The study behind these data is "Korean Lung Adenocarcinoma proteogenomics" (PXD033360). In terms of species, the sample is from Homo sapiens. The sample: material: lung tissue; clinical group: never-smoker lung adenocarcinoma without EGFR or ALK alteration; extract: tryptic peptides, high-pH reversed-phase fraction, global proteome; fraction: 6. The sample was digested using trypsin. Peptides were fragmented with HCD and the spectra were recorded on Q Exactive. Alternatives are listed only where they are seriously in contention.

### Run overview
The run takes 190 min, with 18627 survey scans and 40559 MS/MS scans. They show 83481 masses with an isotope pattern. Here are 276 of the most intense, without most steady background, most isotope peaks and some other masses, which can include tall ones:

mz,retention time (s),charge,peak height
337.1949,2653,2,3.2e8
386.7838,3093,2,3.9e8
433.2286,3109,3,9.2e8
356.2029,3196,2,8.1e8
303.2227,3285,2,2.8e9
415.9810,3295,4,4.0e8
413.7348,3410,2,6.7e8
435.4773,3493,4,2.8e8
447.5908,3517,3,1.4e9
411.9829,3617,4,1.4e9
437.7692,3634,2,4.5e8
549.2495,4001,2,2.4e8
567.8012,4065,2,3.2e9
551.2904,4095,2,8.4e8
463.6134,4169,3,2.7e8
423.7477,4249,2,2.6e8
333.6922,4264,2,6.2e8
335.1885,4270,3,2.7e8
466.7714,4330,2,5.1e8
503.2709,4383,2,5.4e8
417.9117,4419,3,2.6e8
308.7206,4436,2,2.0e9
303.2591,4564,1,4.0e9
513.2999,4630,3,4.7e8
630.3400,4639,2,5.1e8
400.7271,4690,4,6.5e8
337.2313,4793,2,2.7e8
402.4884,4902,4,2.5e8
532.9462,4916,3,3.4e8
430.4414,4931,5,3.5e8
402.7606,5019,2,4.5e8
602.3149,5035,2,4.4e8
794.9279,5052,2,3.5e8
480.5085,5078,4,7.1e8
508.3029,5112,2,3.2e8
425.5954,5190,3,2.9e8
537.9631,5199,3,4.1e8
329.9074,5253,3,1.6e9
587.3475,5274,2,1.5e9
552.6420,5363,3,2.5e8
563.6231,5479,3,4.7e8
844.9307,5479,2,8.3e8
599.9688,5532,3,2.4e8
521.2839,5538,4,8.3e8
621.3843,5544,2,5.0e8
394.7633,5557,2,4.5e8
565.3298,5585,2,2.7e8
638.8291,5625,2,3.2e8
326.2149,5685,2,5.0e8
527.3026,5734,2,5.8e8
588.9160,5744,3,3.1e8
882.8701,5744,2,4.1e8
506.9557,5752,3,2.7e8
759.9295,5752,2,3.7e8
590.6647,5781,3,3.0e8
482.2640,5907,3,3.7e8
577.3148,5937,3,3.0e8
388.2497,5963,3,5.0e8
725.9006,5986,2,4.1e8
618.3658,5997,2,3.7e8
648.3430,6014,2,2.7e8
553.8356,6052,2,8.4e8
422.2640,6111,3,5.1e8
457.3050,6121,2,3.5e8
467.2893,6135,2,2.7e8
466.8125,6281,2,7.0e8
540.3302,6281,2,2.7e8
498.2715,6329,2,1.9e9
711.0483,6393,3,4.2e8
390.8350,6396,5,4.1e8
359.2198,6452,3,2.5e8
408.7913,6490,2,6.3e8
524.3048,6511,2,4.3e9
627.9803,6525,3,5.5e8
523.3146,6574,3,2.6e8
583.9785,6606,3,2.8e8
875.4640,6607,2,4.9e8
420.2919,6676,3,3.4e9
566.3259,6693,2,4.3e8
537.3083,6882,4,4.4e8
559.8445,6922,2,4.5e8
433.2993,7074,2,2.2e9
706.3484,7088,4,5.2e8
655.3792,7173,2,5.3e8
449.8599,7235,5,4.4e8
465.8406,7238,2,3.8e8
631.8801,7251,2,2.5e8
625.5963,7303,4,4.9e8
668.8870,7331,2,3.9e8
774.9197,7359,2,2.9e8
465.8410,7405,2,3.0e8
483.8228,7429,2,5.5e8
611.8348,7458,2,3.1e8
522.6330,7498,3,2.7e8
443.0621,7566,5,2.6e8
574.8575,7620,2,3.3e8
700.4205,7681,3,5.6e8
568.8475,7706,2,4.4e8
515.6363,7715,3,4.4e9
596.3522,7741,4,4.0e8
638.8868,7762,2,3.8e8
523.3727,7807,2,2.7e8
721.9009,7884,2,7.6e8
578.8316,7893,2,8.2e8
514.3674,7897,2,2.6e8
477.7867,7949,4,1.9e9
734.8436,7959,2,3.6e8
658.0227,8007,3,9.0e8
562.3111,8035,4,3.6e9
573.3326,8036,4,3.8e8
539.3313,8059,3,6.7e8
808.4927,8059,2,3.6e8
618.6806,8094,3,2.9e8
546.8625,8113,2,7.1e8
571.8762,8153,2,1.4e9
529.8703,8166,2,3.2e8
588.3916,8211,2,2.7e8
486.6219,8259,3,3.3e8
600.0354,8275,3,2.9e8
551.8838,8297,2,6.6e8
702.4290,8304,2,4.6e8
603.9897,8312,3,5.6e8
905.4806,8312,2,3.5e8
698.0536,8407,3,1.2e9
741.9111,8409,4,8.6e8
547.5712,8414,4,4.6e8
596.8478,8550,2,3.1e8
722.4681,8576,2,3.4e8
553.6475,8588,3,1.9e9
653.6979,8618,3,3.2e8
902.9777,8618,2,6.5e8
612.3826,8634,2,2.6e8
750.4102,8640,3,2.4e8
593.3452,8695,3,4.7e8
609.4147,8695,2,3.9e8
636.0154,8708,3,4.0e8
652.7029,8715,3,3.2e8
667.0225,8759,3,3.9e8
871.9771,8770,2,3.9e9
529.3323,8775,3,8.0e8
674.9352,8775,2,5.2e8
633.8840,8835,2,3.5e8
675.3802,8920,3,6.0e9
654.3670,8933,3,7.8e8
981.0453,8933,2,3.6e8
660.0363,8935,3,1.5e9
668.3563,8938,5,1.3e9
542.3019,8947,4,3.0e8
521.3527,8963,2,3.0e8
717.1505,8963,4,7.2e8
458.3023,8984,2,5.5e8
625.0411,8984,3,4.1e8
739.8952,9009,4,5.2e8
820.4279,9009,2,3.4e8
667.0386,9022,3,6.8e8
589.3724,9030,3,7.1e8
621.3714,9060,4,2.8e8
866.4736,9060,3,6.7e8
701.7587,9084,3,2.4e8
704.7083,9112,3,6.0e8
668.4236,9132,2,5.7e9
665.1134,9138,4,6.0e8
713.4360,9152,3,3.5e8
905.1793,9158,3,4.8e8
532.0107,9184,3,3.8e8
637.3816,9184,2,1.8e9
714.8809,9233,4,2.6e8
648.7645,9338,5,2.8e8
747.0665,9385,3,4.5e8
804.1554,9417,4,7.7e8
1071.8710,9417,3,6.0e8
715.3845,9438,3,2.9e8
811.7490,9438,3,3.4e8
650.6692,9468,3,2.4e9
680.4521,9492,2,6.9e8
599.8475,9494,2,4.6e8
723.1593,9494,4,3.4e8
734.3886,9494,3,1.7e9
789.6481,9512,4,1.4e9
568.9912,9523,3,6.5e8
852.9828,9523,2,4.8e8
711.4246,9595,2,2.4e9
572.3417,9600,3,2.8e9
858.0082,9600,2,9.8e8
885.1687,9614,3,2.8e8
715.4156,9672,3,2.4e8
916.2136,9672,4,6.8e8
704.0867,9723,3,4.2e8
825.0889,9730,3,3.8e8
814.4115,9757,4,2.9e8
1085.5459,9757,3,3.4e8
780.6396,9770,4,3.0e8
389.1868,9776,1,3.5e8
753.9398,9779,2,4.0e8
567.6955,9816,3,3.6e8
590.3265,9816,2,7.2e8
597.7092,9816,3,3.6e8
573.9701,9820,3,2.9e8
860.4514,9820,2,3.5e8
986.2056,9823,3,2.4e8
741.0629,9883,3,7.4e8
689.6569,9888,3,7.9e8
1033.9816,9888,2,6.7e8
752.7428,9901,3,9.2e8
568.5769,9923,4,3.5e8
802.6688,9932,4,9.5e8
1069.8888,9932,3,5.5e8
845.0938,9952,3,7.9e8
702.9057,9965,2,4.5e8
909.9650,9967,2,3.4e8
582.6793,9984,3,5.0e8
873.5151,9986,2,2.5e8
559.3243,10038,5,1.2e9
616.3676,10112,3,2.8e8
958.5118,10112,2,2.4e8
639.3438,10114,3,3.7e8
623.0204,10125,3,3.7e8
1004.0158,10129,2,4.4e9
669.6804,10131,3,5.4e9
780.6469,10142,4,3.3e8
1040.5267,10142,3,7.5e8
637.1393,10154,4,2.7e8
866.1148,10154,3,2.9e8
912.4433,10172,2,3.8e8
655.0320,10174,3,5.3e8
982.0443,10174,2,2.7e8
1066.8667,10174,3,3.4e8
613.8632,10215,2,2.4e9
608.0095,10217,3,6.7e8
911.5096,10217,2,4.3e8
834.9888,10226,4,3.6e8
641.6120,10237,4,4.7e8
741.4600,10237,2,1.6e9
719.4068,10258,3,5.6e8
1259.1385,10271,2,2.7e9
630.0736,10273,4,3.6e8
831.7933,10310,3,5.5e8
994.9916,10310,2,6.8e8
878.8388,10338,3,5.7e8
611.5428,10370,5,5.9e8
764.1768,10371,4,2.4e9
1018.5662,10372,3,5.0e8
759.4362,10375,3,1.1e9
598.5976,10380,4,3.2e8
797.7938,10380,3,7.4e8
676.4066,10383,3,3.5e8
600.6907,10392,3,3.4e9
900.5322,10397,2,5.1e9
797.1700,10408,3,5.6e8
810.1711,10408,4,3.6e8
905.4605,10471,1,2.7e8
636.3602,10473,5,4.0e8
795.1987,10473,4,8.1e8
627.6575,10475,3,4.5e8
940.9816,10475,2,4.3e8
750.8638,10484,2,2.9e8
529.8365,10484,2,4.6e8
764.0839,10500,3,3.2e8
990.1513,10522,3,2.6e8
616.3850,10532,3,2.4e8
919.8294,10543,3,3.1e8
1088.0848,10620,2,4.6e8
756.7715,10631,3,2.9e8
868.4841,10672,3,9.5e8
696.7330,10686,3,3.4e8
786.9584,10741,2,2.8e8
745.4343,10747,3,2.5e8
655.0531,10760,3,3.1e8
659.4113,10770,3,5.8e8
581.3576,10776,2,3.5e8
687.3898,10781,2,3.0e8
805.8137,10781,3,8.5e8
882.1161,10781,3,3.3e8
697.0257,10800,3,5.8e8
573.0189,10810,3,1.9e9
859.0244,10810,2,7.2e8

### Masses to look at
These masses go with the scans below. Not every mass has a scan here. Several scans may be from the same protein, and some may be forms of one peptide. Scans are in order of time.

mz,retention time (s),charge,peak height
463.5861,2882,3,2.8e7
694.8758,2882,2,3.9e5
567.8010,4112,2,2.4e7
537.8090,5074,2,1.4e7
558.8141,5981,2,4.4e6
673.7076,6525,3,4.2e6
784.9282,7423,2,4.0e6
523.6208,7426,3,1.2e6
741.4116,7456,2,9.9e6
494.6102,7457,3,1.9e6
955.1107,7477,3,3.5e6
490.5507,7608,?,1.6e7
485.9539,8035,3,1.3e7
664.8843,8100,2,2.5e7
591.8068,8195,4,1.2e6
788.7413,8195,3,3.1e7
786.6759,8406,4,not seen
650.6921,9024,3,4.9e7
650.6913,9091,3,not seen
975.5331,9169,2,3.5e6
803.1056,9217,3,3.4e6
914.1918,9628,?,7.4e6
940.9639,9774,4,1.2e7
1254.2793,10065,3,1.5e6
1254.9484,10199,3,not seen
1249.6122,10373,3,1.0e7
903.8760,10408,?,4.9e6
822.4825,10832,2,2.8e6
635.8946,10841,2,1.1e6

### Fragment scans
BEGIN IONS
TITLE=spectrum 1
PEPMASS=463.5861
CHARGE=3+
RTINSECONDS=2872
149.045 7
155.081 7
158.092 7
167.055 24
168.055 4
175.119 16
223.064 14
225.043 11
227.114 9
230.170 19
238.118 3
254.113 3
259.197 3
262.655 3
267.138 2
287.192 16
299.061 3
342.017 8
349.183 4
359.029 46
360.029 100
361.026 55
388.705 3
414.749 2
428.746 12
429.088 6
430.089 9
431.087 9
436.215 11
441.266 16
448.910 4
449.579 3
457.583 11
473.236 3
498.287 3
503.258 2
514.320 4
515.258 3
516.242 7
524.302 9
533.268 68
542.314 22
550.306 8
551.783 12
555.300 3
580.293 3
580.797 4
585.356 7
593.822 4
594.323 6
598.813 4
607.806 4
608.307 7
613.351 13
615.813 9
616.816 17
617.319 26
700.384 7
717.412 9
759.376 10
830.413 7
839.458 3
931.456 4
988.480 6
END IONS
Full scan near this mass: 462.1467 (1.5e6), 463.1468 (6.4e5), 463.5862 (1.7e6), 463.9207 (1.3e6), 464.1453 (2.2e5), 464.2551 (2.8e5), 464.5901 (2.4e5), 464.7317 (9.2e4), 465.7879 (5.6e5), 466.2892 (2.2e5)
Peak labels: y1-NH3 = 158.092 | y1 = 175.119 | intact tag = 230.170 | a1 = 259.197 | y5^2 = 267.138 | b1 = 287.192 | y3 = 349.183 | y7^2 = 388.705 | b7^2 = 428.746 | y4 = 436.215 | b3 = 441.266 | p-H2O^3 = 457.583 | y10^2 = 503.258 | a4 = 514.320 | y5-H2O = 515.258 | y5-NH3 = 516.242 | b4-H2O = 524.302 | y5 = 533.268 | b4 = 542.314 | y11^2 = 551.783 | b10-H2O^2 = 555.300 | a5 = 585.356 | b11-H2O^2 = 598.813 | b5 = 613.351 | b6 = 700.384 | y7-NH3 = 759.376 | y8-NH3 = 830.413 | b7-NH3 = 839.458 | y9-NH3 = 931.456 | y10-NH3 = 988.480
Proposed peptides:
- (+229.16)-GPGTASRPSSSR (99%)

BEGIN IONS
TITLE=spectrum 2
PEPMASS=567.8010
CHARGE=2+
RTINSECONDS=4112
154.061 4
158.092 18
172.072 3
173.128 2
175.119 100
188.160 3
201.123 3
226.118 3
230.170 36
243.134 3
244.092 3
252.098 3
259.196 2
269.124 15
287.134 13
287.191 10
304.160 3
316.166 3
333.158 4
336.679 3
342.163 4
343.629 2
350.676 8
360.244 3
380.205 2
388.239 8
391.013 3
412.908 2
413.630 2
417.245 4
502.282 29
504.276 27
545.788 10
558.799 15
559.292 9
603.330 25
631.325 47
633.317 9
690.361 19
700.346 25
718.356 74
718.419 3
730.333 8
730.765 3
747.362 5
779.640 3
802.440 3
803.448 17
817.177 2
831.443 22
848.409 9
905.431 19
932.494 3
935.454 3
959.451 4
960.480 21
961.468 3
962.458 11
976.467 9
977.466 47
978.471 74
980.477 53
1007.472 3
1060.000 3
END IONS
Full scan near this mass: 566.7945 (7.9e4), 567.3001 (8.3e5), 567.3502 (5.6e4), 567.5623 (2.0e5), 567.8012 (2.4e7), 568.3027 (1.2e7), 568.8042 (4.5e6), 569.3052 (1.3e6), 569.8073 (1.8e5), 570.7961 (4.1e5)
Peak labels: y1-NH3 = 158.092 | int. SL-CO = 173.128 | y1 = 175.119 | int. SL = 201.123 | intact tag = 230.170 | int. LE = 243.134 | int. NE = 244.092 | a1 = 259.196 | y2-NH3 = 287.134 | b1 = 287.191 | y2 = 304.160 | a2 = 360.244 | b2 = 388.239 | y3 = 417.245 | b3 = 502.282 | y4 = 504.276 | p-H2O^2 = 558.799 | p-NH3^2 = 559.292 | a4 = 603.330 | b4 = 631.325 | y5 = 633.317 | a5 = 690.361 | b5-H2O = 700.346 | b5 = 718.356 | y6-NH3 = 730.333 | y6 = 747.362 | a6 = 803.448 | b6 = 831.443 | y7 = 848.409 | a7 = 932.494 | b7 = 960.480
Proposed peptides:
- (+229.16)-GTNESLER (99%)

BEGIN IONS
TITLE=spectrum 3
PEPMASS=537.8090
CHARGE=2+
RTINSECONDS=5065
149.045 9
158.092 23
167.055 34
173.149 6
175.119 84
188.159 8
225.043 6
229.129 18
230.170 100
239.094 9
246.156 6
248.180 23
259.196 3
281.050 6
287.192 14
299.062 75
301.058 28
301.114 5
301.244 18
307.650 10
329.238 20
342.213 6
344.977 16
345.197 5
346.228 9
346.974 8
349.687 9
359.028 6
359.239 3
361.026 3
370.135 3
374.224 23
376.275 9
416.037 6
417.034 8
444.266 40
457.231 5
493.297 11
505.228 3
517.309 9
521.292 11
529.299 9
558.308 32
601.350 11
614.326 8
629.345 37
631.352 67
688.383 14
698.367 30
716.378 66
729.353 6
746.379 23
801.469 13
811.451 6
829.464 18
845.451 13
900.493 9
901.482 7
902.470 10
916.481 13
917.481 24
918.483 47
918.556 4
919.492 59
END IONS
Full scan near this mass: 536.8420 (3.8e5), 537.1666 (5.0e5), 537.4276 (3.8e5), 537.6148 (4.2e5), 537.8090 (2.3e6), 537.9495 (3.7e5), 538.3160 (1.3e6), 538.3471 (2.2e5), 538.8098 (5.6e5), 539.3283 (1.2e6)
Peak labels: y1-NH3 = 158.092 | y1 = 175.119 | y2-NH3 = 229.129 | intact tag = 230.170 | y2 = 246.156 | int. DNA = 301.114 | a1 = 301.244 | b1 = 329.238 | y3-NH3 = 342.213 | y3 = 359.239 | b2 = 444.266 | y5 = 517.309 | p-NH3^2 = 529.299 | b3 = 558.308 | a4 = 601.350 | y6-NH3 = 614.326 | b4 = 629.345 | y6 = 631.352 | a5 = 688.383 | b5-H2O = 698.367 | b5 = 716.378 | y7-NH3 = 729.353 | y7 = 746.379 | a6 = 801.469 | b6-H2O = 811.451 | b6 = 829.464 | b7 = 900.493
Proposed peptides:
- (+229.16)-VDNASLAR (99%)

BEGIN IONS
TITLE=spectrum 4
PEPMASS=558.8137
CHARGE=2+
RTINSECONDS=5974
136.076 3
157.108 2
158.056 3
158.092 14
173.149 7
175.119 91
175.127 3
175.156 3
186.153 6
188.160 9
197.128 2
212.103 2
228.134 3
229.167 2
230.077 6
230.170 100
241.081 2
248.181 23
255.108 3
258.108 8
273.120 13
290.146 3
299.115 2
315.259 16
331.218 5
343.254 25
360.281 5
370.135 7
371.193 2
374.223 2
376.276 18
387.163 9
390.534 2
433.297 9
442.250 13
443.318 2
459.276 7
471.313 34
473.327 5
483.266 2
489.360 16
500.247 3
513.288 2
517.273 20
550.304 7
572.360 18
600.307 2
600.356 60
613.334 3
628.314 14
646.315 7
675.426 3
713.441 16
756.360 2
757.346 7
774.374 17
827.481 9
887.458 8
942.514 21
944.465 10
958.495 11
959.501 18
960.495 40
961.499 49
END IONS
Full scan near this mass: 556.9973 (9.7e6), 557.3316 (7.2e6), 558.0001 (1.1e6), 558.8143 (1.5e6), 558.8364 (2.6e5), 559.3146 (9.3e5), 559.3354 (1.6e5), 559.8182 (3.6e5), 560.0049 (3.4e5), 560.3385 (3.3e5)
Peak labels: y1-H2O = 157.108 | y1-NH3 = 158.092 | y1 = 175.119 | int. LN = 228.134 | int. ND = 230.077 | intact tag = 230.170 | int. QE = 258.108 | y2-NH3 = 273.120 | y2 = 290.146 | a1 = 315.259 | b1 = 343.254 | int. QEL = 371.193 | y3-NH3 = 387.163 | a2 = 443.318 | b2 = 471.313 | y4-NH3 = 500.247 | y4 = 517.273 | p-NH3^2 = 550.304 | a3 = 572.360 | b3 = 600.356 | y5 = 646.315 | b4 = 713.441 | y6-H2O = 756.360 | y6-NH3 = 757.346 | y6 = 774.374 | b5 = 827.481 | b6 = 942.514
Proposed peptides:
- (+229.16)-LQELNDR (99%)

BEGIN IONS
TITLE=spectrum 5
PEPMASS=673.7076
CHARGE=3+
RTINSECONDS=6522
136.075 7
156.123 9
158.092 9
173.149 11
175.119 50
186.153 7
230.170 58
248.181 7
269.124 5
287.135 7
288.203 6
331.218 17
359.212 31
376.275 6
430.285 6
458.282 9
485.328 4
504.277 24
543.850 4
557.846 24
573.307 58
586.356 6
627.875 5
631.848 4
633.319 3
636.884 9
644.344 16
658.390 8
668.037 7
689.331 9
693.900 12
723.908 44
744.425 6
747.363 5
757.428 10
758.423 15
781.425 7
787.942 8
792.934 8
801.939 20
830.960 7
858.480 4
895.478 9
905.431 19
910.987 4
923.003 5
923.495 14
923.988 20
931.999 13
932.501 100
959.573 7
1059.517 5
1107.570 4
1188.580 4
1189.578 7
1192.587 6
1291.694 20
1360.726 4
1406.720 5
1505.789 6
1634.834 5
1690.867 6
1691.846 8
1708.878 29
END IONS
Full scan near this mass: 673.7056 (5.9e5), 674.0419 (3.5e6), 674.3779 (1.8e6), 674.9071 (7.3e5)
Relative to scan 2, this peptide measures about 884.51 Da heavier. Recurring here: scan 2's y1, y4, y5 and y6.
Peak labels: y1-NH3 = 158.092 | y1 = 175.119 | intact tag = 230.170 | y2-NH3 = 287.135 | a1 = 331.218 | b1 = 359.212 | a2 = 430.285 | b2 = 458.282 | y4 = 504.277 | b6^2 = 557.846 | b3 = 573.307 | b7^2 = 586.356 | b8-H2O^2 = 627.875 | y9^2 = 631.848 | y5 = 633.319 | b8^2 = 636.884 | b4 = 644.344 | p-NH3^3 = 668.037 | b9^2 = 693.900 | y11^2 = 723.908 | y6 = 747.363 | b5 = 757.428 | b10^2 = 758.423 | y12^2 = 781.425 | b11-H2O^2 = 792.934 | b11^2 = 801.939 | y13^2 = 830.960 | b12^2 = 858.480 | y8 = 905.431 | b13^2 = 923.003
Proposed peptides:
- (+229.16)-EVDALK(+229.16)GTNESLER (99%)

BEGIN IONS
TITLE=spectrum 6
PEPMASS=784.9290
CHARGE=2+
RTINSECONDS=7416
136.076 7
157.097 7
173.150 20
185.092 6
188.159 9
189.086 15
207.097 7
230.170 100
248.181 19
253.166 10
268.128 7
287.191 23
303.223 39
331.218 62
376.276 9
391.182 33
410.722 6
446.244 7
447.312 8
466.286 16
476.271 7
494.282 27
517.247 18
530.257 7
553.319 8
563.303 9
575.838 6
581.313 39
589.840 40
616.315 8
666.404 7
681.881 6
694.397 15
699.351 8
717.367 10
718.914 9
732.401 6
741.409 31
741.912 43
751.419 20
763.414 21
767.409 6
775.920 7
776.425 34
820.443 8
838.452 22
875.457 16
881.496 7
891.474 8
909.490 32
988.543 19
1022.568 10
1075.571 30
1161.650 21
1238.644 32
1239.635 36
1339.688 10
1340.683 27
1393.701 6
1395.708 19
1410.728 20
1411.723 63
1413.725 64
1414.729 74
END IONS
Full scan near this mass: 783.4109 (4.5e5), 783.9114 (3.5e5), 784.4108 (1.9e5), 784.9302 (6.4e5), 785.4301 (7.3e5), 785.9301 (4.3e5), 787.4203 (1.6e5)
Peak labels: imm(Y) = 136.076 | int. PS-CO = 157.097 | int. PS = 185.092 | y2-H2O = 189.086 | y2 = 207.097 | intact tag = 230.170 | a1 = 303.223 | b1 = 331.218 | y4 = 391.182 | a2 = 466.286 | b2-H2O = 476.271 | b2 = 494.282 | y5-NH3 = 530.257 | a3 = 553.319 | b3-H2O = 563.303 | b3 = 581.313 | b9^2 = 589.840 | a4 = 666.404 | b11^2 = 681.881 | b4 = 694.397 | b12^2 = 732.401 | b5 = 751.419 | p-H2O^2 = 775.920 | b6-H2O = 820.443 | b6 = 838.452 | y9 = 875.457 | a7 = 881.496 | b7-H2O = 891.474 | b7 = 909.490 | y10 = 988.543 | b8 = 1022.568 | y11 = 1075.571 | b9-NH3 = 1161.650 | y12 = 1238.644
Proposed peptides:
- (+229.16)-TYSLGSALRPSTS (99%)

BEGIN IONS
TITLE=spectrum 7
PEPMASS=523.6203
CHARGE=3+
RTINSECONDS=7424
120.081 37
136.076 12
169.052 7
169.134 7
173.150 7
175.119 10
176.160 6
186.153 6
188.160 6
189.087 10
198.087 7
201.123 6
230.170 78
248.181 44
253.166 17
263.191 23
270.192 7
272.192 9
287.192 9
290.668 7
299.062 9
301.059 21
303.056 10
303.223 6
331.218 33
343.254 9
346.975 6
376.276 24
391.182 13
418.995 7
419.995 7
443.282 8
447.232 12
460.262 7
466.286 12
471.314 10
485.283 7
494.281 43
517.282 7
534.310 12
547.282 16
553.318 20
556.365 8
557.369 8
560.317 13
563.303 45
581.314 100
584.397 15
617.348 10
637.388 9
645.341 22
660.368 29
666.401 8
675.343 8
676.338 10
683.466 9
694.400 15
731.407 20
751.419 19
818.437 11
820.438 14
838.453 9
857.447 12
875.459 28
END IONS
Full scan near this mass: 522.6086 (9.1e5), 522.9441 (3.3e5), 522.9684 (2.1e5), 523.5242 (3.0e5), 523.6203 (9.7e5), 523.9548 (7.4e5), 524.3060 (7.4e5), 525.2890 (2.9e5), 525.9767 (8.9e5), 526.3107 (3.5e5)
The same neutral mass as scan 6, in a different charge state and at about the same time. Recurring here: that scan's b1, b2, b3, b4, b5, b6, y4 and y9.
Peak labels: imm(Y) = 136.076 | y2-H2O = 189.087 | int. SL = 201.123 | intact tag = 230.170 | int. LR = 270.192 | a1 = 303.223 | b1 = 331.218 | y4 = 391.182 | a2 = 466.286 | b2 = 494.281 | y5 = 547.282 | a3 = 553.318 | b3-H2O = 563.303 | b3 = 581.314 | y6 = 660.368 | a4 = 666.401 | b4 = 694.400 | y7 = 731.407 | b5 = 751.419 | y8 = 818.437 | b6-H2O = 820.438 | b6 = 838.453 | y9-H2O = 857.447 | y9 = 875.459
Proposed peptides:
- (+229.16)-TYSLGSALRPSTS (99%)

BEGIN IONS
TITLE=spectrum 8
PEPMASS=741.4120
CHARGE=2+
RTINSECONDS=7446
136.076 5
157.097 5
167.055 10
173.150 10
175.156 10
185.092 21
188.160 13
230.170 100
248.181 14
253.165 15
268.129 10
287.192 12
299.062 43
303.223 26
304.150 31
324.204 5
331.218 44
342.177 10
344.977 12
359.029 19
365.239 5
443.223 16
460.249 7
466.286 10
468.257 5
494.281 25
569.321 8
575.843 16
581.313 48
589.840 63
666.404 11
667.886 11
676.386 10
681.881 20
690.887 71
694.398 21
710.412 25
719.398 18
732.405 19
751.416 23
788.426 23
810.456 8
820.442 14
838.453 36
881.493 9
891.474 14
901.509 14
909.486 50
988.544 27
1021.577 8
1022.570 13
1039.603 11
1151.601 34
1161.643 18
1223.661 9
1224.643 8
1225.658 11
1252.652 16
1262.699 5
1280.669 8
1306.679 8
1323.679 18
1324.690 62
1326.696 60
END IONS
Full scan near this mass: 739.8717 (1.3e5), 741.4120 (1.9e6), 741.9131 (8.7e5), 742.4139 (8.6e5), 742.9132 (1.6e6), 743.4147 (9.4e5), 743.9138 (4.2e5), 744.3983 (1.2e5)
Compared with scan 7, the neutral mass is about 87.03 Da lighter. Shared peaks include that scan's b1, b2, b3, b4, b5 and b6. Moved by the same mass: scan 7's y4 to 304.150 (y3 here), y5 to 460.249 (y4 here), y9 to 788.426 (y8 here).
Peak labels: imm(Y) = 136.076 | int. PS-CO = 157.097 | int. PS = 185.092 | intact tag = 230.170 | a1 = 303.223 | y3 = 304.150 | b1 = 331.218 | y4-NH3 = 443.223 | y4 = 460.249 | a2 = 466.286 | b2 = 494.281 | b3 = 581.313 | b9^2 = 589.840 | a4 = 666.404 | b4-H2O = 676.386 | b11^2 = 681.881 | b4 = 694.398 | p-H2O^2 = 732.405 | b5 = 751.416 | y8 = 788.426 | a6 = 810.456 | b6-H2O = 820.442 | b6 = 838.453 | a7 = 881.493 | b7-H2O = 891.474 | y9 = 901.509 | b7 = 909.486 | y10 = 988.544 | b8 = 1022.570 | y11 = 1151.601 | b9-NH3 = 1161.643
Proposed peptides:
- (+229.16)-TYSLGSALRPST (99%)

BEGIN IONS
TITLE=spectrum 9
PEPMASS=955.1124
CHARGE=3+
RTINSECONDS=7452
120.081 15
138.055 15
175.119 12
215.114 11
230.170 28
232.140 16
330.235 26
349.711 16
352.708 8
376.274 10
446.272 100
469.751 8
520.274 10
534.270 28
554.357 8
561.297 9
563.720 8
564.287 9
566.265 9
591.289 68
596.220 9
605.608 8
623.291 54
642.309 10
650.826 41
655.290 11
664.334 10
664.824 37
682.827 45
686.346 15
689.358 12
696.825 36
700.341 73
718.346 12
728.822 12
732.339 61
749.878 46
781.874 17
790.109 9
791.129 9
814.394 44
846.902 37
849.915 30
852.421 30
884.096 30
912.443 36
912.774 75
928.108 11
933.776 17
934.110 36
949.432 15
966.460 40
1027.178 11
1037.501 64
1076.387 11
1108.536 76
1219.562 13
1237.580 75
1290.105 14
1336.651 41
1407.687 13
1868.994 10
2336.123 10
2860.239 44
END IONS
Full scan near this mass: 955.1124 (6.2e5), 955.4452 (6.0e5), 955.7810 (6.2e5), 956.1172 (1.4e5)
Peak labels: imm(F) = 120.081 | y1 = 175.119 | y2-NH3 = 215.114 | intact tag = 230.170 | y2 = 232.140 | a1 = 330.235 | y4 = 446.272 | y5 = 561.297 | b8^2 = 655.290 | y6 = 689.358 | b9^2 = 728.822 | y7 = 852.421 | p-CH4SO^3 = 933.776 | p-CH4SO^3 13C = 934.110 | b14^2 = 949.432 | y8 = 966.460 | y9 = 1037.501 | y10 = 1108.536 | y11-H2O = 1219.562 | y11 = 1237.580 | y12 = 1336.651 | y13 = 1407.687
Proposed peptides:
- (+229.16)-QM(+15.99)REM(+15.99)EENFAVEAANYQDTIGR (99%)

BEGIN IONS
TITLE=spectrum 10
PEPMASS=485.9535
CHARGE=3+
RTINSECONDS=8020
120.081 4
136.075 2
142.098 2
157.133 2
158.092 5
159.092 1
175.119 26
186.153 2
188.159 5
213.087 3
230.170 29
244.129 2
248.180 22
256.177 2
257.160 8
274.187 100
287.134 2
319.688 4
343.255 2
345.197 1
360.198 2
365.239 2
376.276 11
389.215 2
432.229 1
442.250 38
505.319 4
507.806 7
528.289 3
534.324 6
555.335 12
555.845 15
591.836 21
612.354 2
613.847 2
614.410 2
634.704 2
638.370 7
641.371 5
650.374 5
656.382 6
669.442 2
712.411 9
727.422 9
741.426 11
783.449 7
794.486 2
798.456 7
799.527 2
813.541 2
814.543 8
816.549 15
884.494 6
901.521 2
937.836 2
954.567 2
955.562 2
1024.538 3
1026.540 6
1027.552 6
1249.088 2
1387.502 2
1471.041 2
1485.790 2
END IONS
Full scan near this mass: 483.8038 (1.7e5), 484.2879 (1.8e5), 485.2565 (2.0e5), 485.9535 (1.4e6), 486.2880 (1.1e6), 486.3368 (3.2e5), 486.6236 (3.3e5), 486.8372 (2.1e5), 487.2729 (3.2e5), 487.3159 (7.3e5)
Peak labels: y1-NH3 = 158.092 | y1 = 175.119 | intact tag = 230.170 | int. TAA = 244.129 | y2-H2O = 256.177 | y2-NH3 = 257.160 | y2 = 274.187 | y3 = 389.215 | b2 = 442.250 | y9^2 = 507.806 | y4-NH3 = 528.289 | b8^2 = 534.324 | b3 = 555.335 | b9^2 = 591.836 | b4-H2O = 638.370 | b10^2 = 641.371 | b4 = 656.382 | y6-NH3 = 712.411 | b5 = 727.422 | y7-NH3 = 783.449 | b6 = 798.456 | y8-NH3 = 884.494 | y8 = 901.521
Proposed peptides:
- (+229.16)-PDLTAALRDVR (99%)

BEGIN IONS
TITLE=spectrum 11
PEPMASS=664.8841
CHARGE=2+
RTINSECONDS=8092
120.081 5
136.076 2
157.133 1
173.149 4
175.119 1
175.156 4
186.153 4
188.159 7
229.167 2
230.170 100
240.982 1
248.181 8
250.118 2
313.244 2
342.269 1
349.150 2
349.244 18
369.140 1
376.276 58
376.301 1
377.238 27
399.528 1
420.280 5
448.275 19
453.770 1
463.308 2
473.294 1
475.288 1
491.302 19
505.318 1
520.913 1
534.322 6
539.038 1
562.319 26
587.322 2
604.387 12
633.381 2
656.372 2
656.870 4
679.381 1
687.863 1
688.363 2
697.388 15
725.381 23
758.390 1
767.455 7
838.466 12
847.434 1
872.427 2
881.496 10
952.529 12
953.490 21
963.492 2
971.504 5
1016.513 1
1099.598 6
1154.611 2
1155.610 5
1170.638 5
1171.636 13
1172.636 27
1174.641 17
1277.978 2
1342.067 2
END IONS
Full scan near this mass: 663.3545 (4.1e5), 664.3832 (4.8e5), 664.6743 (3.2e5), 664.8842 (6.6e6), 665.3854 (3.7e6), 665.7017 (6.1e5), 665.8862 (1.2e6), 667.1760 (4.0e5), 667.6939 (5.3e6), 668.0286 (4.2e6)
Peak labels: imm(F) = 120.081 | imm(Y) = 136.076 | intact tag = 230.170 | int. ANY = 349.150 | a1 = 349.244 | y1 = 376.276 | b1 = 377.238 | a2 = 420.280 | b2 = 448.275 | y2-H2O = 473.294 | y2 = 491.302 | a3 = 534.322 | b3 = 562.319 | y3 = 604.387 | p-NH3^2 = 656.372 | a4 = 697.388 | b4 = 725.381 | y4 = 767.455 | b5 = 838.466 | y5 = 881.496 | y6 = 952.529 | b6 = 953.490
Proposed peptides:
- (+229.16)-FANYIDK(+229.16) (99%)

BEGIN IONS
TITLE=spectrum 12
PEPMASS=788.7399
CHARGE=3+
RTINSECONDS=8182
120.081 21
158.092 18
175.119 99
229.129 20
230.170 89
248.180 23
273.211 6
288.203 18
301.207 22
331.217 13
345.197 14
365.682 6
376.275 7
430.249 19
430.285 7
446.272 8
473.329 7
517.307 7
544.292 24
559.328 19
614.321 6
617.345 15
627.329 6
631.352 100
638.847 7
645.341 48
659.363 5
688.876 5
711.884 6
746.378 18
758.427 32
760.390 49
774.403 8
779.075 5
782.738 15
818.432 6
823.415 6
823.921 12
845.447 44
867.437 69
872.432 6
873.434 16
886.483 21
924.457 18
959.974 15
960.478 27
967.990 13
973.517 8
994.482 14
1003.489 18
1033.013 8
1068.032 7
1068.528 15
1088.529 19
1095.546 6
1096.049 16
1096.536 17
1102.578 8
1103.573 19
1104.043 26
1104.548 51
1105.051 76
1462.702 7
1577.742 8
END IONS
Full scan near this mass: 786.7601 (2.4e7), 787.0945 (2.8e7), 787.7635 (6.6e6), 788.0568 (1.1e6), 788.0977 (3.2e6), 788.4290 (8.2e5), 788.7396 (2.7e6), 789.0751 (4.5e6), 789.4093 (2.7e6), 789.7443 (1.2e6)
Compared with scan 3, this peptide measures about 1289.59 Da heavier. Shared peaks include that scan's y1, y5, y6 and y7.
Peak labels: imm(F) = 120.081 | y1-NH3 = 158.092 | y1 = 175.119 | y2-NH3 = 229.129 | intact tag = 230.170 | a1 = 273.211 | b1 = 301.207 | b2 = 430.249 | y4 = 446.272 | y5 = 517.307 | b3 = 544.292 | y6-NH3 = 614.321 | a4 = 617.345 | b4-H2O = 627.329 | y6 = 631.352 | b9^2 = 638.847 | b4 = 645.341 | y7 = 746.378 | b5 = 758.427 | b11^2 = 760.390 | p-H2O^3 = 782.738 | y8 = 845.447 | b13^2 = 867.437 | b6 = 886.483 | b14^2 = 924.457 | b15^2 = 959.974 | y9 = 960.478 | y17^2 = 967.990 | b7 = 973.517 | b16-H2O^2 = 994.482 | b16^2 = 1003.489 | y10 = 1088.529 | b18^2 = 1095.546 | b8-H2O = 1102.578
Proposed peptides:
- (+229.16)-AENTLQSFRQDVDNASLAR (99%)

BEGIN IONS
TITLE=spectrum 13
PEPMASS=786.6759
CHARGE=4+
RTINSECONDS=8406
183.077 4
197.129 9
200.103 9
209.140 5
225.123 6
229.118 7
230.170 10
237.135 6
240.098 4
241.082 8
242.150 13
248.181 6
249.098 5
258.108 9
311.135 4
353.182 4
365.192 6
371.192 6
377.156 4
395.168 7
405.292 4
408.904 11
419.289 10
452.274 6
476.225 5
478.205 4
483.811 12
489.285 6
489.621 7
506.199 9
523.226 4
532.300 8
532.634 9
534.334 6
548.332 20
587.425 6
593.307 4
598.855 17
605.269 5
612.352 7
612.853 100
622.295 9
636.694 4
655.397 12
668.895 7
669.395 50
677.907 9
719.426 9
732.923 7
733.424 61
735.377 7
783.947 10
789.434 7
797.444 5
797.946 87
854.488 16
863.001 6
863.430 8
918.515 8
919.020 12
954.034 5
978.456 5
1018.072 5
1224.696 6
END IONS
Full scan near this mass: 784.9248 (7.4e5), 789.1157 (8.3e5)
Peak labels: int. QA = 200.103 | int. HV-CO = 209.140 | y2-H2O = 229.118 | intact tag = 230.170 | int. HV = 237.135 | int. QE-H2O = 240.098 | int. IQ = 242.150 | int. QE = 258.108 | int. EIQ-H2O = 353.182 | int. QHV = 365.192 | int. EIQ = 371.192 | int. EQH-H2O = 377.156 | int. EQH = 395.168 | b6^3 = 408.904 | b3^2 = 419.289 | b4^2 = 483.811 | b8^3 = 489.285 | b8^3 13C = 489.621 | int. QEQH = 523.226 | b9^3 = 532.300 | b9^3 13C = 532.634 | b5^2 = 548.332 | b1 = 587.425 | y5-H2O = 593.307 | b6^2 = 612.853 | b7^2 = 669.395 | b8^2 = 733.424 | b9-NH3^2 = 789.434 | b9^2 = 797.946 | b10^2 = 854.488 | b11^2 = 918.515 | b11^2 13C = 919.020 | b12^2 = 954.034 | y8-H2O = 978.456 | b13^2 = 1018.072 | b6 = 1224.696
Proposed peptides:
- (+229.16)-K(+229.16)LHEEEIQELQAQIQEQHVQID (99%)

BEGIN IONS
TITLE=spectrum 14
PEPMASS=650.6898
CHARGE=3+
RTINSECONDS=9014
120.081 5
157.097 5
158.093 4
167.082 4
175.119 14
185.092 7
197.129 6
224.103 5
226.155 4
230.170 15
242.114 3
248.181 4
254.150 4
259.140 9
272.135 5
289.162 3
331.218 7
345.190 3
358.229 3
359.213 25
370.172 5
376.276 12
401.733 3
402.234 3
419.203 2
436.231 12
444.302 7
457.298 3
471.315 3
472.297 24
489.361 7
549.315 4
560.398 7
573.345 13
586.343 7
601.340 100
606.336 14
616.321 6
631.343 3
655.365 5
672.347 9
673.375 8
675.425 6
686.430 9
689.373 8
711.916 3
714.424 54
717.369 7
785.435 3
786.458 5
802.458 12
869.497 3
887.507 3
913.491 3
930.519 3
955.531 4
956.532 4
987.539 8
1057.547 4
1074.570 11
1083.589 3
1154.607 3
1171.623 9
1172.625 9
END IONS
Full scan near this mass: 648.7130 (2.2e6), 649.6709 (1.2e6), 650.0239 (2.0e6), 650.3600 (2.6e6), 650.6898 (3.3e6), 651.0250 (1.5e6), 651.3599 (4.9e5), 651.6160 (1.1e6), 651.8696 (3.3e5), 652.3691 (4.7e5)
Peak labels: intact tag = 230.170 | a1 = 331.218 | b1 = 359.213 | y1 = 376.276 | y2 = 489.361 | y3 = 560.398 | b3 = 586.343 | b4-H2O = 655.365 | b4 = 673.375 | y4 = 675.425 | b5 = 786.458 | b6-H2O = 869.497 | b6 = 887.507
Proposed peptides:
- (+229.16)-Q(+0.98)VQSLTC(+57.02)EVDALK(+229.16) (55%)
- (+229.16)-QVQ(+0.98)SLTC(+57.02)EVDALK(+229.16) (40%)
Likely also present: (+229.16)-EIELPSGQLM(+15.99)GLFNR, 3+, precursor 650.35. Ions: y1 = 175.119 | y2 = 289.162 | y3 = 436.231 | b2 = 472.297 | y4 = 549.315 | b3 = 601.340 | y5 = 606.336 | b4 = 714.424 | b7 = 955.531 | b8 = 1083.589

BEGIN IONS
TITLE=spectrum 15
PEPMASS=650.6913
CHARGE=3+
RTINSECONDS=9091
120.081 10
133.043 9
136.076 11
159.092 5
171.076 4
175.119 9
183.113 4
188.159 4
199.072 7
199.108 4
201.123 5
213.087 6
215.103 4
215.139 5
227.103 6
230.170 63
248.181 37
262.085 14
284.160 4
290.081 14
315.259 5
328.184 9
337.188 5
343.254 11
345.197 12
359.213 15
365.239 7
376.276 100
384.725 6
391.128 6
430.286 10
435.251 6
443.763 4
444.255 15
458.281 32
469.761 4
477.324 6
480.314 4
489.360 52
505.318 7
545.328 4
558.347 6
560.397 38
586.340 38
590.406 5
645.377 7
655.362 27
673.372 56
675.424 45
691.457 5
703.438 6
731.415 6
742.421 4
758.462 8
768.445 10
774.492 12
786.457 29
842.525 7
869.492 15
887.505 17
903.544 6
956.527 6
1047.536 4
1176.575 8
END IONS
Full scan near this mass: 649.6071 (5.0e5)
Peak labels: imm(C(cam)) = 133.043 | int. SL-H2O = 183.113 | int. SL = 201.123 | int. VD = 215.103 | int. LT = 215.139 | intact tag = 230.170 | int. TC(+57.02) = 262.085 | int. C(+57.02)E = 290.081 | b1 = 359.213 | y1 = 376.276 | int. TC(+57.02)E = 391.128 | a2 = 430.286 | y6-NH3^2 = 443.763 | b2 = 458.281 | y2 = 489.360 | a3 = 558.347 | y3 = 560.397 | b3 = 586.340 | a4 = 645.377 | b4-H2O = 655.362 | b4 = 673.372 | y4 = 675.424 | a5 = 758.462 | b5-H2O = 768.445 | y5 = 774.492 | b5 = 786.457 | b6-H2O = 869.492 | b6 = 887.505 | y6 = 903.544 | b7 = 1047.536 | b8 = 1176.575
Proposed peptides:
- (+229.16)-Q(+0.98)VQSLTC(+57.02)EVDALK(+229.16) (99%)

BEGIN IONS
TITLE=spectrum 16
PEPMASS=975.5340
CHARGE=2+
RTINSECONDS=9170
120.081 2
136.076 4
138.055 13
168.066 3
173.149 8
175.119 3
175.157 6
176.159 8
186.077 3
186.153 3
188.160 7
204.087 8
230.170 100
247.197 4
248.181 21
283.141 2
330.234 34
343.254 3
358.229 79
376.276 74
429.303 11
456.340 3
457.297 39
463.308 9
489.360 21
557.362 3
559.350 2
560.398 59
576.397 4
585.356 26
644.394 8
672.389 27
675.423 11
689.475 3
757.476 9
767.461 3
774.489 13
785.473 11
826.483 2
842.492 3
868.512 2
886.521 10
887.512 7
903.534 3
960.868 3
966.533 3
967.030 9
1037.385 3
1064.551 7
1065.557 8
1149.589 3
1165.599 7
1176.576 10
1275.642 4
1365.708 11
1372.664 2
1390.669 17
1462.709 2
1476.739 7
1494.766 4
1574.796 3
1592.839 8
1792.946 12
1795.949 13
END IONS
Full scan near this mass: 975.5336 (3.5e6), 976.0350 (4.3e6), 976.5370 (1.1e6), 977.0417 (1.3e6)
Peak labels: no assignments
Proposed peptides: unassigned

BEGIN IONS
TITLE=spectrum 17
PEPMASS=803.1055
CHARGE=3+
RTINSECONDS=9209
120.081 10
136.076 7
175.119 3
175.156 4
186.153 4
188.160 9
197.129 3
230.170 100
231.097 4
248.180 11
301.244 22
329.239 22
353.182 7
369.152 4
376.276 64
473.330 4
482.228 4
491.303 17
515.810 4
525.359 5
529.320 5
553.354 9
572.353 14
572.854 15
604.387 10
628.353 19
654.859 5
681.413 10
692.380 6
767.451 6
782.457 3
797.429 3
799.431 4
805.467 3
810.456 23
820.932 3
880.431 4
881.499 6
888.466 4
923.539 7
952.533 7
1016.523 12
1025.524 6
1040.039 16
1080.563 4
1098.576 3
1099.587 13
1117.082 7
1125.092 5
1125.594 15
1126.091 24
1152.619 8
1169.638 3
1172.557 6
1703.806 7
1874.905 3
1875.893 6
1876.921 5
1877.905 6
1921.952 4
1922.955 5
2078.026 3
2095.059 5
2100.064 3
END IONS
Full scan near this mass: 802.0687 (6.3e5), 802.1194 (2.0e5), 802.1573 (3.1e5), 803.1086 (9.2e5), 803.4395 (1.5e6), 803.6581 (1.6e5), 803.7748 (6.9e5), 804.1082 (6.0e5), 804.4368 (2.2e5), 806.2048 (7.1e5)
Relative to scan 11, the neutral mass is about 1078.54 Da heavier. The peaks in common include scan 11's y1, y2, y3, y4, y5 and y6.
Peak labels: imm(F) = 120.081 | imm(Y) = 136.076 | intact tag = 230.170 | a1 = 301.244 | b1 = 329.239 | int. E(-18.01)LQ = 353.182 | y1 = 376.276 | int. E(-18.01)LQE = 482.228 | y2 = 491.303 | a3 = 525.359 | b3 = 553.354 | y3 = 604.387 | y8^2 = 628.353 | b9^2 = 654.859 | b4 = 681.413 | y4 = 767.451 | a5 = 782.457 | p-NH3^3 = 797.429 | y11^2 = 799.431 | b5 = 810.456 | b12^2 = 820.932 | y5 = 881.499 | b6 = 923.539 | y6 = 952.533 | b15^2 = 1016.523 | y15^2 = 1040.039 | b8 = 1152.619
Proposed peptides:
- (+229.16)-VE(-18.01)LQELNDRFANYIDK(+229.16) (90%)

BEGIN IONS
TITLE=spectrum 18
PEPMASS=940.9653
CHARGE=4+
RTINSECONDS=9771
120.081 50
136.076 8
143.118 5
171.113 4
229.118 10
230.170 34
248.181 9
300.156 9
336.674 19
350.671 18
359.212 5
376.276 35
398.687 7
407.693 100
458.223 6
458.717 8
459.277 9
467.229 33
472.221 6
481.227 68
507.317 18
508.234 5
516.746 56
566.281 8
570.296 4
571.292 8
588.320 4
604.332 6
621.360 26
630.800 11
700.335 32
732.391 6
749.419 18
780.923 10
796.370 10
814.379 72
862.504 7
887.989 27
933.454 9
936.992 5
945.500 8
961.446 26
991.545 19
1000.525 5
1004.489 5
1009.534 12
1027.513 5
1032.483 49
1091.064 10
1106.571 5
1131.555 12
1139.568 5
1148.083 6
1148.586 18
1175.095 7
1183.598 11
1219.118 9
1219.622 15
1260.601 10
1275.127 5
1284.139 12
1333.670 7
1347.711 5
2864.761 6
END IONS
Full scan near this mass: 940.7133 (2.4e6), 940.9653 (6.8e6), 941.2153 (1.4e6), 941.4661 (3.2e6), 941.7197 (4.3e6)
Peak labels: imm(F) = 120.081 | imm(Y) = 136.076 | intact tag = 230.170 | int. AVE = 300.156 | b1 = 359.212 | y1 = 376.276 | int. QDTI = 458.223 | y2 = 507.317 | b3-CH4SO = 571.292 | y3-NH3 = 604.332 | y3 = 621.360 | b4-CH4SO = 700.335 | y4-NH3 = 732.391 | y4 = 749.419 | y11^2 = 780.923 | b5-CH4SO = 814.379 | y5 = 862.504 | y13^2 = 887.989 | y14-NH3^2 = 936.992 | y14^2 = 945.500 | b6-CH4SO = 961.446 | y6 = 991.545 | y15-H2O^2 = 1000.525 | y15^2 = 1009.534 | b7-CH4SO = 1032.483 | y16^2 = 1091.064 | y7 = 1106.571 | b8-CH4SO = 1131.555 | y17-NH3^2 = 1139.568 | y17^2 = 1148.083 | y18-NH3^2 = 1175.095 | y18^2 = 1183.598 | y19^2 = 1219.118 | y19^2 13C = 1219.622 | b9-CH4SO = 1260.601 | y20-NH3^2 = 1275.127 | y9 = 1347.711
Proposed peptides:
- (+229.16)-EM(+15.99)EENFAVEAANYQDTIGRLQDEIQNMK(+229.16) (90%)

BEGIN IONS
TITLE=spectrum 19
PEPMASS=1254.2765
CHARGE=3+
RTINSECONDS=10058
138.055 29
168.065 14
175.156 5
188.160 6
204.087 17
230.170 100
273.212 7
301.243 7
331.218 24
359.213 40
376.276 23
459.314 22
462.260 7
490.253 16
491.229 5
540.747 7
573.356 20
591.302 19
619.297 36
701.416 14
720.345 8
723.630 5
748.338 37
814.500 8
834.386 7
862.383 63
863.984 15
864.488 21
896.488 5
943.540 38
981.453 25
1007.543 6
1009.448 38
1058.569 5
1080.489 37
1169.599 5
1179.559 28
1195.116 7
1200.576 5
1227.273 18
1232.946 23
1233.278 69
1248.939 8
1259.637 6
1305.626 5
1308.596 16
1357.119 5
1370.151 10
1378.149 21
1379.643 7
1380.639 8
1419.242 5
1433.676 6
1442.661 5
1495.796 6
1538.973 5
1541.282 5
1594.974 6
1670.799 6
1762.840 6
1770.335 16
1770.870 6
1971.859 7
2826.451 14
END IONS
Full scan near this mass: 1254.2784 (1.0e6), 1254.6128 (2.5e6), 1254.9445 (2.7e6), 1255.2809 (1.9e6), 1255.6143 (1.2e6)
Peak labels: intact tag = 230.170 | a1 = 331.218 | b1 = 359.213 | y1 = 376.276 | y2-CH4SO = 459.314 | a2 = 462.260 | b2 = 490.253 | y3-CH4SO = 573.356 | a3 = 591.302 | b3 = 619.297 | y4-CH4SO = 701.416 | a4 = 720.345 | b4 = 748.338 | y5-CH4SO = 814.500 | a5 = 834.386 | b5 = 862.383 | y6-CH4SO = 943.540 | a6 = 981.453 | y6 = 1007.543 | b6 = 1009.448 | y7-CH4SO = 1058.569 | b7 = 1080.489 | b8 = 1179.559 | p-CH4SO^3 = 1232.946 | p-CH4SO^3 13C = 1233.278 | b9 = 1308.596 | b10 = 1379.643 | b10 13C = 1380.639
Proposed peptides:
- (+229.16)-EMEENFAVEAANYQDTIGRLQDEIQNM(+15.99)K(+229.16) (90%)

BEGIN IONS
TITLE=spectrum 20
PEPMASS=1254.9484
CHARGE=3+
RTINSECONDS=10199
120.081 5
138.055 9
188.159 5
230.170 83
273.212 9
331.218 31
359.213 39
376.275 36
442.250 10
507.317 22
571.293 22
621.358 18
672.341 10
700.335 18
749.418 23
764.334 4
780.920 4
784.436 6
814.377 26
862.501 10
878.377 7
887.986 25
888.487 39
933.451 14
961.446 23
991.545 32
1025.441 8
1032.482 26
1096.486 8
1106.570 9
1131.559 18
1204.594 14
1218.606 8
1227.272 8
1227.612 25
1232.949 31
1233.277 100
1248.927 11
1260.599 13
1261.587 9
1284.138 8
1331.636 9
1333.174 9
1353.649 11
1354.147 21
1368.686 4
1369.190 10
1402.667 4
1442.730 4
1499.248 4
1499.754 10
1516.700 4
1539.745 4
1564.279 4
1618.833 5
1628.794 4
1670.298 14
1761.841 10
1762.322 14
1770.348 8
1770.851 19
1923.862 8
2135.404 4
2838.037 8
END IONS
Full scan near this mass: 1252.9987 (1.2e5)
Peak labels: imm(F) = 120.081 | intact tag = 230.170 | a1 = 331.218 | b1 = 359.213 | y1 = 376.275 | b2-CH4SO = 442.250 | y2 = 507.317 | b3-CH4SO = 571.293 | y3 = 621.358 | b4-CH4SO = 700.335 | y4 = 749.418 | b4 = 764.334 | y11^2 = 780.920 | b5-CH4SO = 814.377 | y5 = 862.501 | b5 = 878.377 | y13^2 = 887.986 | y13^2 13C = 888.487 | b6-CH4SO = 961.446 | y6 = 991.545 | b6 = 1025.441 | b7-CH4SO = 1032.482 | b7 = 1096.486 | y7 = 1106.570 | p-CH4SO^3 = 1232.949 | p-CH4SO^3 13C = 1233.277 | b9-CH4SO = 1260.599 | b10-CH4SO = 1331.636 | y21^2 = 1333.174 | y22^2 = 1368.686 | y22^2 13C = 1369.190 | b11-CH4SO = 1402.667 | y24^2 = 1499.248 | y24^2 13C = 1499.754
Proposed peptides:
- (+229.16)-EM(+15.99)EENFAVEAANYQDTIGRLQDEIQNMK(+229.16) via the M+2 peak (90%)

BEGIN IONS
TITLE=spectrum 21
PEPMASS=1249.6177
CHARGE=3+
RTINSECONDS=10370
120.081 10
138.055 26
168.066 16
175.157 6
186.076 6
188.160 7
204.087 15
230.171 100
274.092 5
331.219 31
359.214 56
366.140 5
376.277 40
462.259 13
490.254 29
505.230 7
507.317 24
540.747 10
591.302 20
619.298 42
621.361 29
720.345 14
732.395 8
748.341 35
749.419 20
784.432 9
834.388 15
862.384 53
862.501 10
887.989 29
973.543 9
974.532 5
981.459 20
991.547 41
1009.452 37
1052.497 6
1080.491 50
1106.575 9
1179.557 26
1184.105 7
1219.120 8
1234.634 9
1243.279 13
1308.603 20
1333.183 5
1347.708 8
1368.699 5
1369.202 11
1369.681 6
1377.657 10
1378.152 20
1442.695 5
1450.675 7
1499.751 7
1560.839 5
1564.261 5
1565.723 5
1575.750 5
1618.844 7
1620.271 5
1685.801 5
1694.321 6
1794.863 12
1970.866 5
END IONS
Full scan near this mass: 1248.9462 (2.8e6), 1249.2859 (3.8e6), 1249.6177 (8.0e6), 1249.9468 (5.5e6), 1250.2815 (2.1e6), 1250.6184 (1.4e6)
Peak labels: imm(F) = 120.081 | intact tag = 230.171 | a1 = 331.219 | b1 = 359.214 | y1 = 376.277 | a2 = 462.259 | b2 = 490.254 | y2 = 507.317 | a3 = 591.302 | b3 = 619.298 | y3 = 621.361 | a4 = 720.345 | y4-NH3 = 732.395 | b4 = 748.341 | y4 = 749.419 | a5 = 834.388 | b5 = 862.384 | y5 = 862.501 | y13^2 = 887.989 | y6-H2O = 973.543 | a6 = 981.459 | y6 = 991.547 | b6 = 1009.452 | a7 = 1052.497 | b7 = 1080.491 | y7 = 1106.575 | b8 = 1179.557 | y19^2 = 1219.120 | y8 = 1234.634 | p-NH3^3 = 1243.279 | b9 = 1308.603 | y21^2 = 1333.183 | y9 = 1347.708 | y22^2 = 1368.699 | y22^2 13C = 1369.202 | b22^2 = 1377.657 | b22^2 13C = 1378.152 | b11 = 1450.675 | y11 = 1560.839 | b15 = 1970.866
Proposed peptides:
- (+229.16)-EMEENFAVEAANYQDTIGRLQDEIQNMK(+229.16) via the M+2 peak (98%)

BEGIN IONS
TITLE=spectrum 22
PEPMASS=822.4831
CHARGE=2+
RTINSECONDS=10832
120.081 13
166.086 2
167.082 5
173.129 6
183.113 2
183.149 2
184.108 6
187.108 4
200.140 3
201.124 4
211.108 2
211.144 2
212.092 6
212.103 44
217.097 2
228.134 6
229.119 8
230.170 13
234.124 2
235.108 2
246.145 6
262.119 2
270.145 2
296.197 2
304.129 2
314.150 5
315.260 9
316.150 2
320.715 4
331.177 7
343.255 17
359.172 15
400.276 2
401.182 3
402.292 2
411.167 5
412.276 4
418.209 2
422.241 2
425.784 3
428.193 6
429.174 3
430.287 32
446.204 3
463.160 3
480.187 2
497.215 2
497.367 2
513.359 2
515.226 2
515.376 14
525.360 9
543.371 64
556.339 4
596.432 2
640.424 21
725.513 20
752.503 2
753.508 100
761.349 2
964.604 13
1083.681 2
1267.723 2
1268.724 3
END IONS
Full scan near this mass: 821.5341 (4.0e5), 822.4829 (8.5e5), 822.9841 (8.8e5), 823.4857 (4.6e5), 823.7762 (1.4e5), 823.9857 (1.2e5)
Peak labels: imm(F) = 120.081 | int. SL-CO = 173.129 | int. SL-H2O = 183.113 | int. LP-CO = 183.149 | int. PN-CO = 184.108 | int. SL = 201.124 | int. LP = 211.144 | int. PN = 212.103 | int. FS-H2O = 217.097 | y2-H2O = 228.134 | y2-NH3 = 229.119 | intact tag = 230.170 | int. NF-CO = 234.124 | int. FS = 235.108 | y2 = 246.145 | int. NF = 262.119 | a1 = 315.260 | b1 = 343.255 | int. PNF = 359.172 | a2 = 402.292 | b2-H2O = 412.276 | int. PLPN = 422.241 | b2 = 430.287 | int. PNFS = 446.204 | a3 = 515.376 | b3-H2O = 525.360 | b3 = 543.371 | b4 = 640.424 | a5 = 725.513 | b5 = 753.508 | b7 = 964.604 | b10-H2O = 1267.723 | b10-H2O 13C = 1268.724
Proposed peptides:
- (+229.16)-ISLPLPNFSSLNL (99%)

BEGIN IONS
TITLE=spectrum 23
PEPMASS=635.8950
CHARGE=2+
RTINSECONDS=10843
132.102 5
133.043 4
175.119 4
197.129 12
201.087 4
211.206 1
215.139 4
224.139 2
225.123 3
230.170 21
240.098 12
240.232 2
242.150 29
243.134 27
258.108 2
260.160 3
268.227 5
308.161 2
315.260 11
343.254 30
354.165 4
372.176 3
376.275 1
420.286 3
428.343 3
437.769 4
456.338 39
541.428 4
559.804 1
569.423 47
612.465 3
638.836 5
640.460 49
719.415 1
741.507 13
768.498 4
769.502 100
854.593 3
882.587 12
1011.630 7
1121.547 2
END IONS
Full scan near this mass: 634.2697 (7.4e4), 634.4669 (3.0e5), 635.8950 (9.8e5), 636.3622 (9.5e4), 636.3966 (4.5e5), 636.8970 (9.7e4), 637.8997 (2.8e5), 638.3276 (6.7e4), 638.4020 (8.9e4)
Peak labels: y1 = 132.102 | int. AE = 201.087 | intact tag = 230.170 | int. EQ-H2O = 240.098 | y2-H2O = 242.150 | y2-NH3 = 243.134 | int. EQ = 258.108 | y2 = 260.160 | a1 = 315.260 | b1 = 343.254 | y3-NH3 = 372.176 | a2 = 428.343 | b2 = 456.338 | a3 = 541.428 | b3 = 569.423 | a4 = 612.465 | b4 = 640.460 | a5 = 741.507 | b5 = 769.502 | a6 = 854.593 | b6 = 882.587 | b7 = 1011.630
Proposed peptides:
- (+229.16)-ILLAELEQL (99%)

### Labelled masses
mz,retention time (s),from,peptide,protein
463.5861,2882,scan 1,(+229.16)-GPGTASRPSSSR,VIM
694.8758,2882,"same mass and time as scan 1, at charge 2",(+229.16)-GPGTASRPSSSR,VIM
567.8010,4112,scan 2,(+229.16)-GTNESLER,VIM (or a close relative)
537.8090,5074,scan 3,(+229.16)-VDNASLAR,VIM
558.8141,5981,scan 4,(+229.16)-LQELNDR,VIM (or a close relative)
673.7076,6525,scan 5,(+229.16)-EVDALK(+229.16)GTNESLER,VIM
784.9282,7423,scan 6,(+229.16)-TYSLGSALRPSTS,VIM
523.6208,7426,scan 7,(+229.16)-TYSLGSALRPSTS,VIM
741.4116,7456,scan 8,(+229.16)-TYSLGSALRPST,VIM
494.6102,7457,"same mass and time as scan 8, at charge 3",(+229.16)-TYSLGSALRPST,VIM
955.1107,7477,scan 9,(+229.16)-QM(+15.99)REM(+15.99)EENFAVEAANYQDTIGR,VIM
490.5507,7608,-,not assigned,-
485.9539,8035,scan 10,(+229.16)-PDLTAALRDVR,VIM
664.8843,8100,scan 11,(+229.16)-FANYIDK(+229.16),VIM
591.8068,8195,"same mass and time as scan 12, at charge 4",(+229.16)-AENTLQSFRQDVDNASLAR,VIM
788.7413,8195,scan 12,(+229.16)-AENTLQSFRQDVDNASLAR,VIM
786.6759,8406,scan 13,(+229.16)-K(+229.16)LHEEEIQELQAQIQEQHVQID,VIM
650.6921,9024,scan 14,(+229.16)-Q(+0.98)VQSLTC(+57.02)EVDALK(+229.16) (site uncertain),VIM
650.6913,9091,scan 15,(+229.16)-Q(+0.98)VQSLTC(+57.02)EVDALK(+229.16),VIM
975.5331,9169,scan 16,not assigned,-
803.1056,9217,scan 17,(+229.16)-VE(-18.01)LQELNDRFANYIDK(+229.16),VIM
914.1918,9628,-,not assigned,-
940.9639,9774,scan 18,(+229.16)-EM(+15.99)EENFAVEAANYQDTIGRLQDEIQNMK(+229.16),VIM
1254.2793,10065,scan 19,(+229.16)-EMEENFAVEAANYQDTIGRLQDEIQNM(+15.99)K(+229.16),VIM
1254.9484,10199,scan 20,(+229.16)-EM(+15.99)EENFAVEAANYQDTIGRLQDEIQNMK(+229.16) via the M+2 peak,VIM
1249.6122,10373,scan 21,(+229.16)-EMEENFAVEAANYQDTIGRLQDEIQNMK(+229.16) via the M+2 peak,VIM
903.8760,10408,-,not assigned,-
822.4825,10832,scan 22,(+229.16)-ISLPLPNFSSLNL,VIM
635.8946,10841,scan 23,(+229.16)-ILLAELEQL,VIM

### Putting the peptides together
- Scans 1, 2, 3, 4, 5, 6, 7, 8, 9, 10, 11, 12, 13, 14, 15, 17, 18, 19, 20, 21, 22 and 23: 17 peptides of Vimentin (VIM, P08670). These scans cover residues 17-28, 37-49, 105-120, 130-138, 199-217, 236-257, 263-273, 322-373 and 411-423 of its 466 residues. 2 of the peptides could also come from a close relative.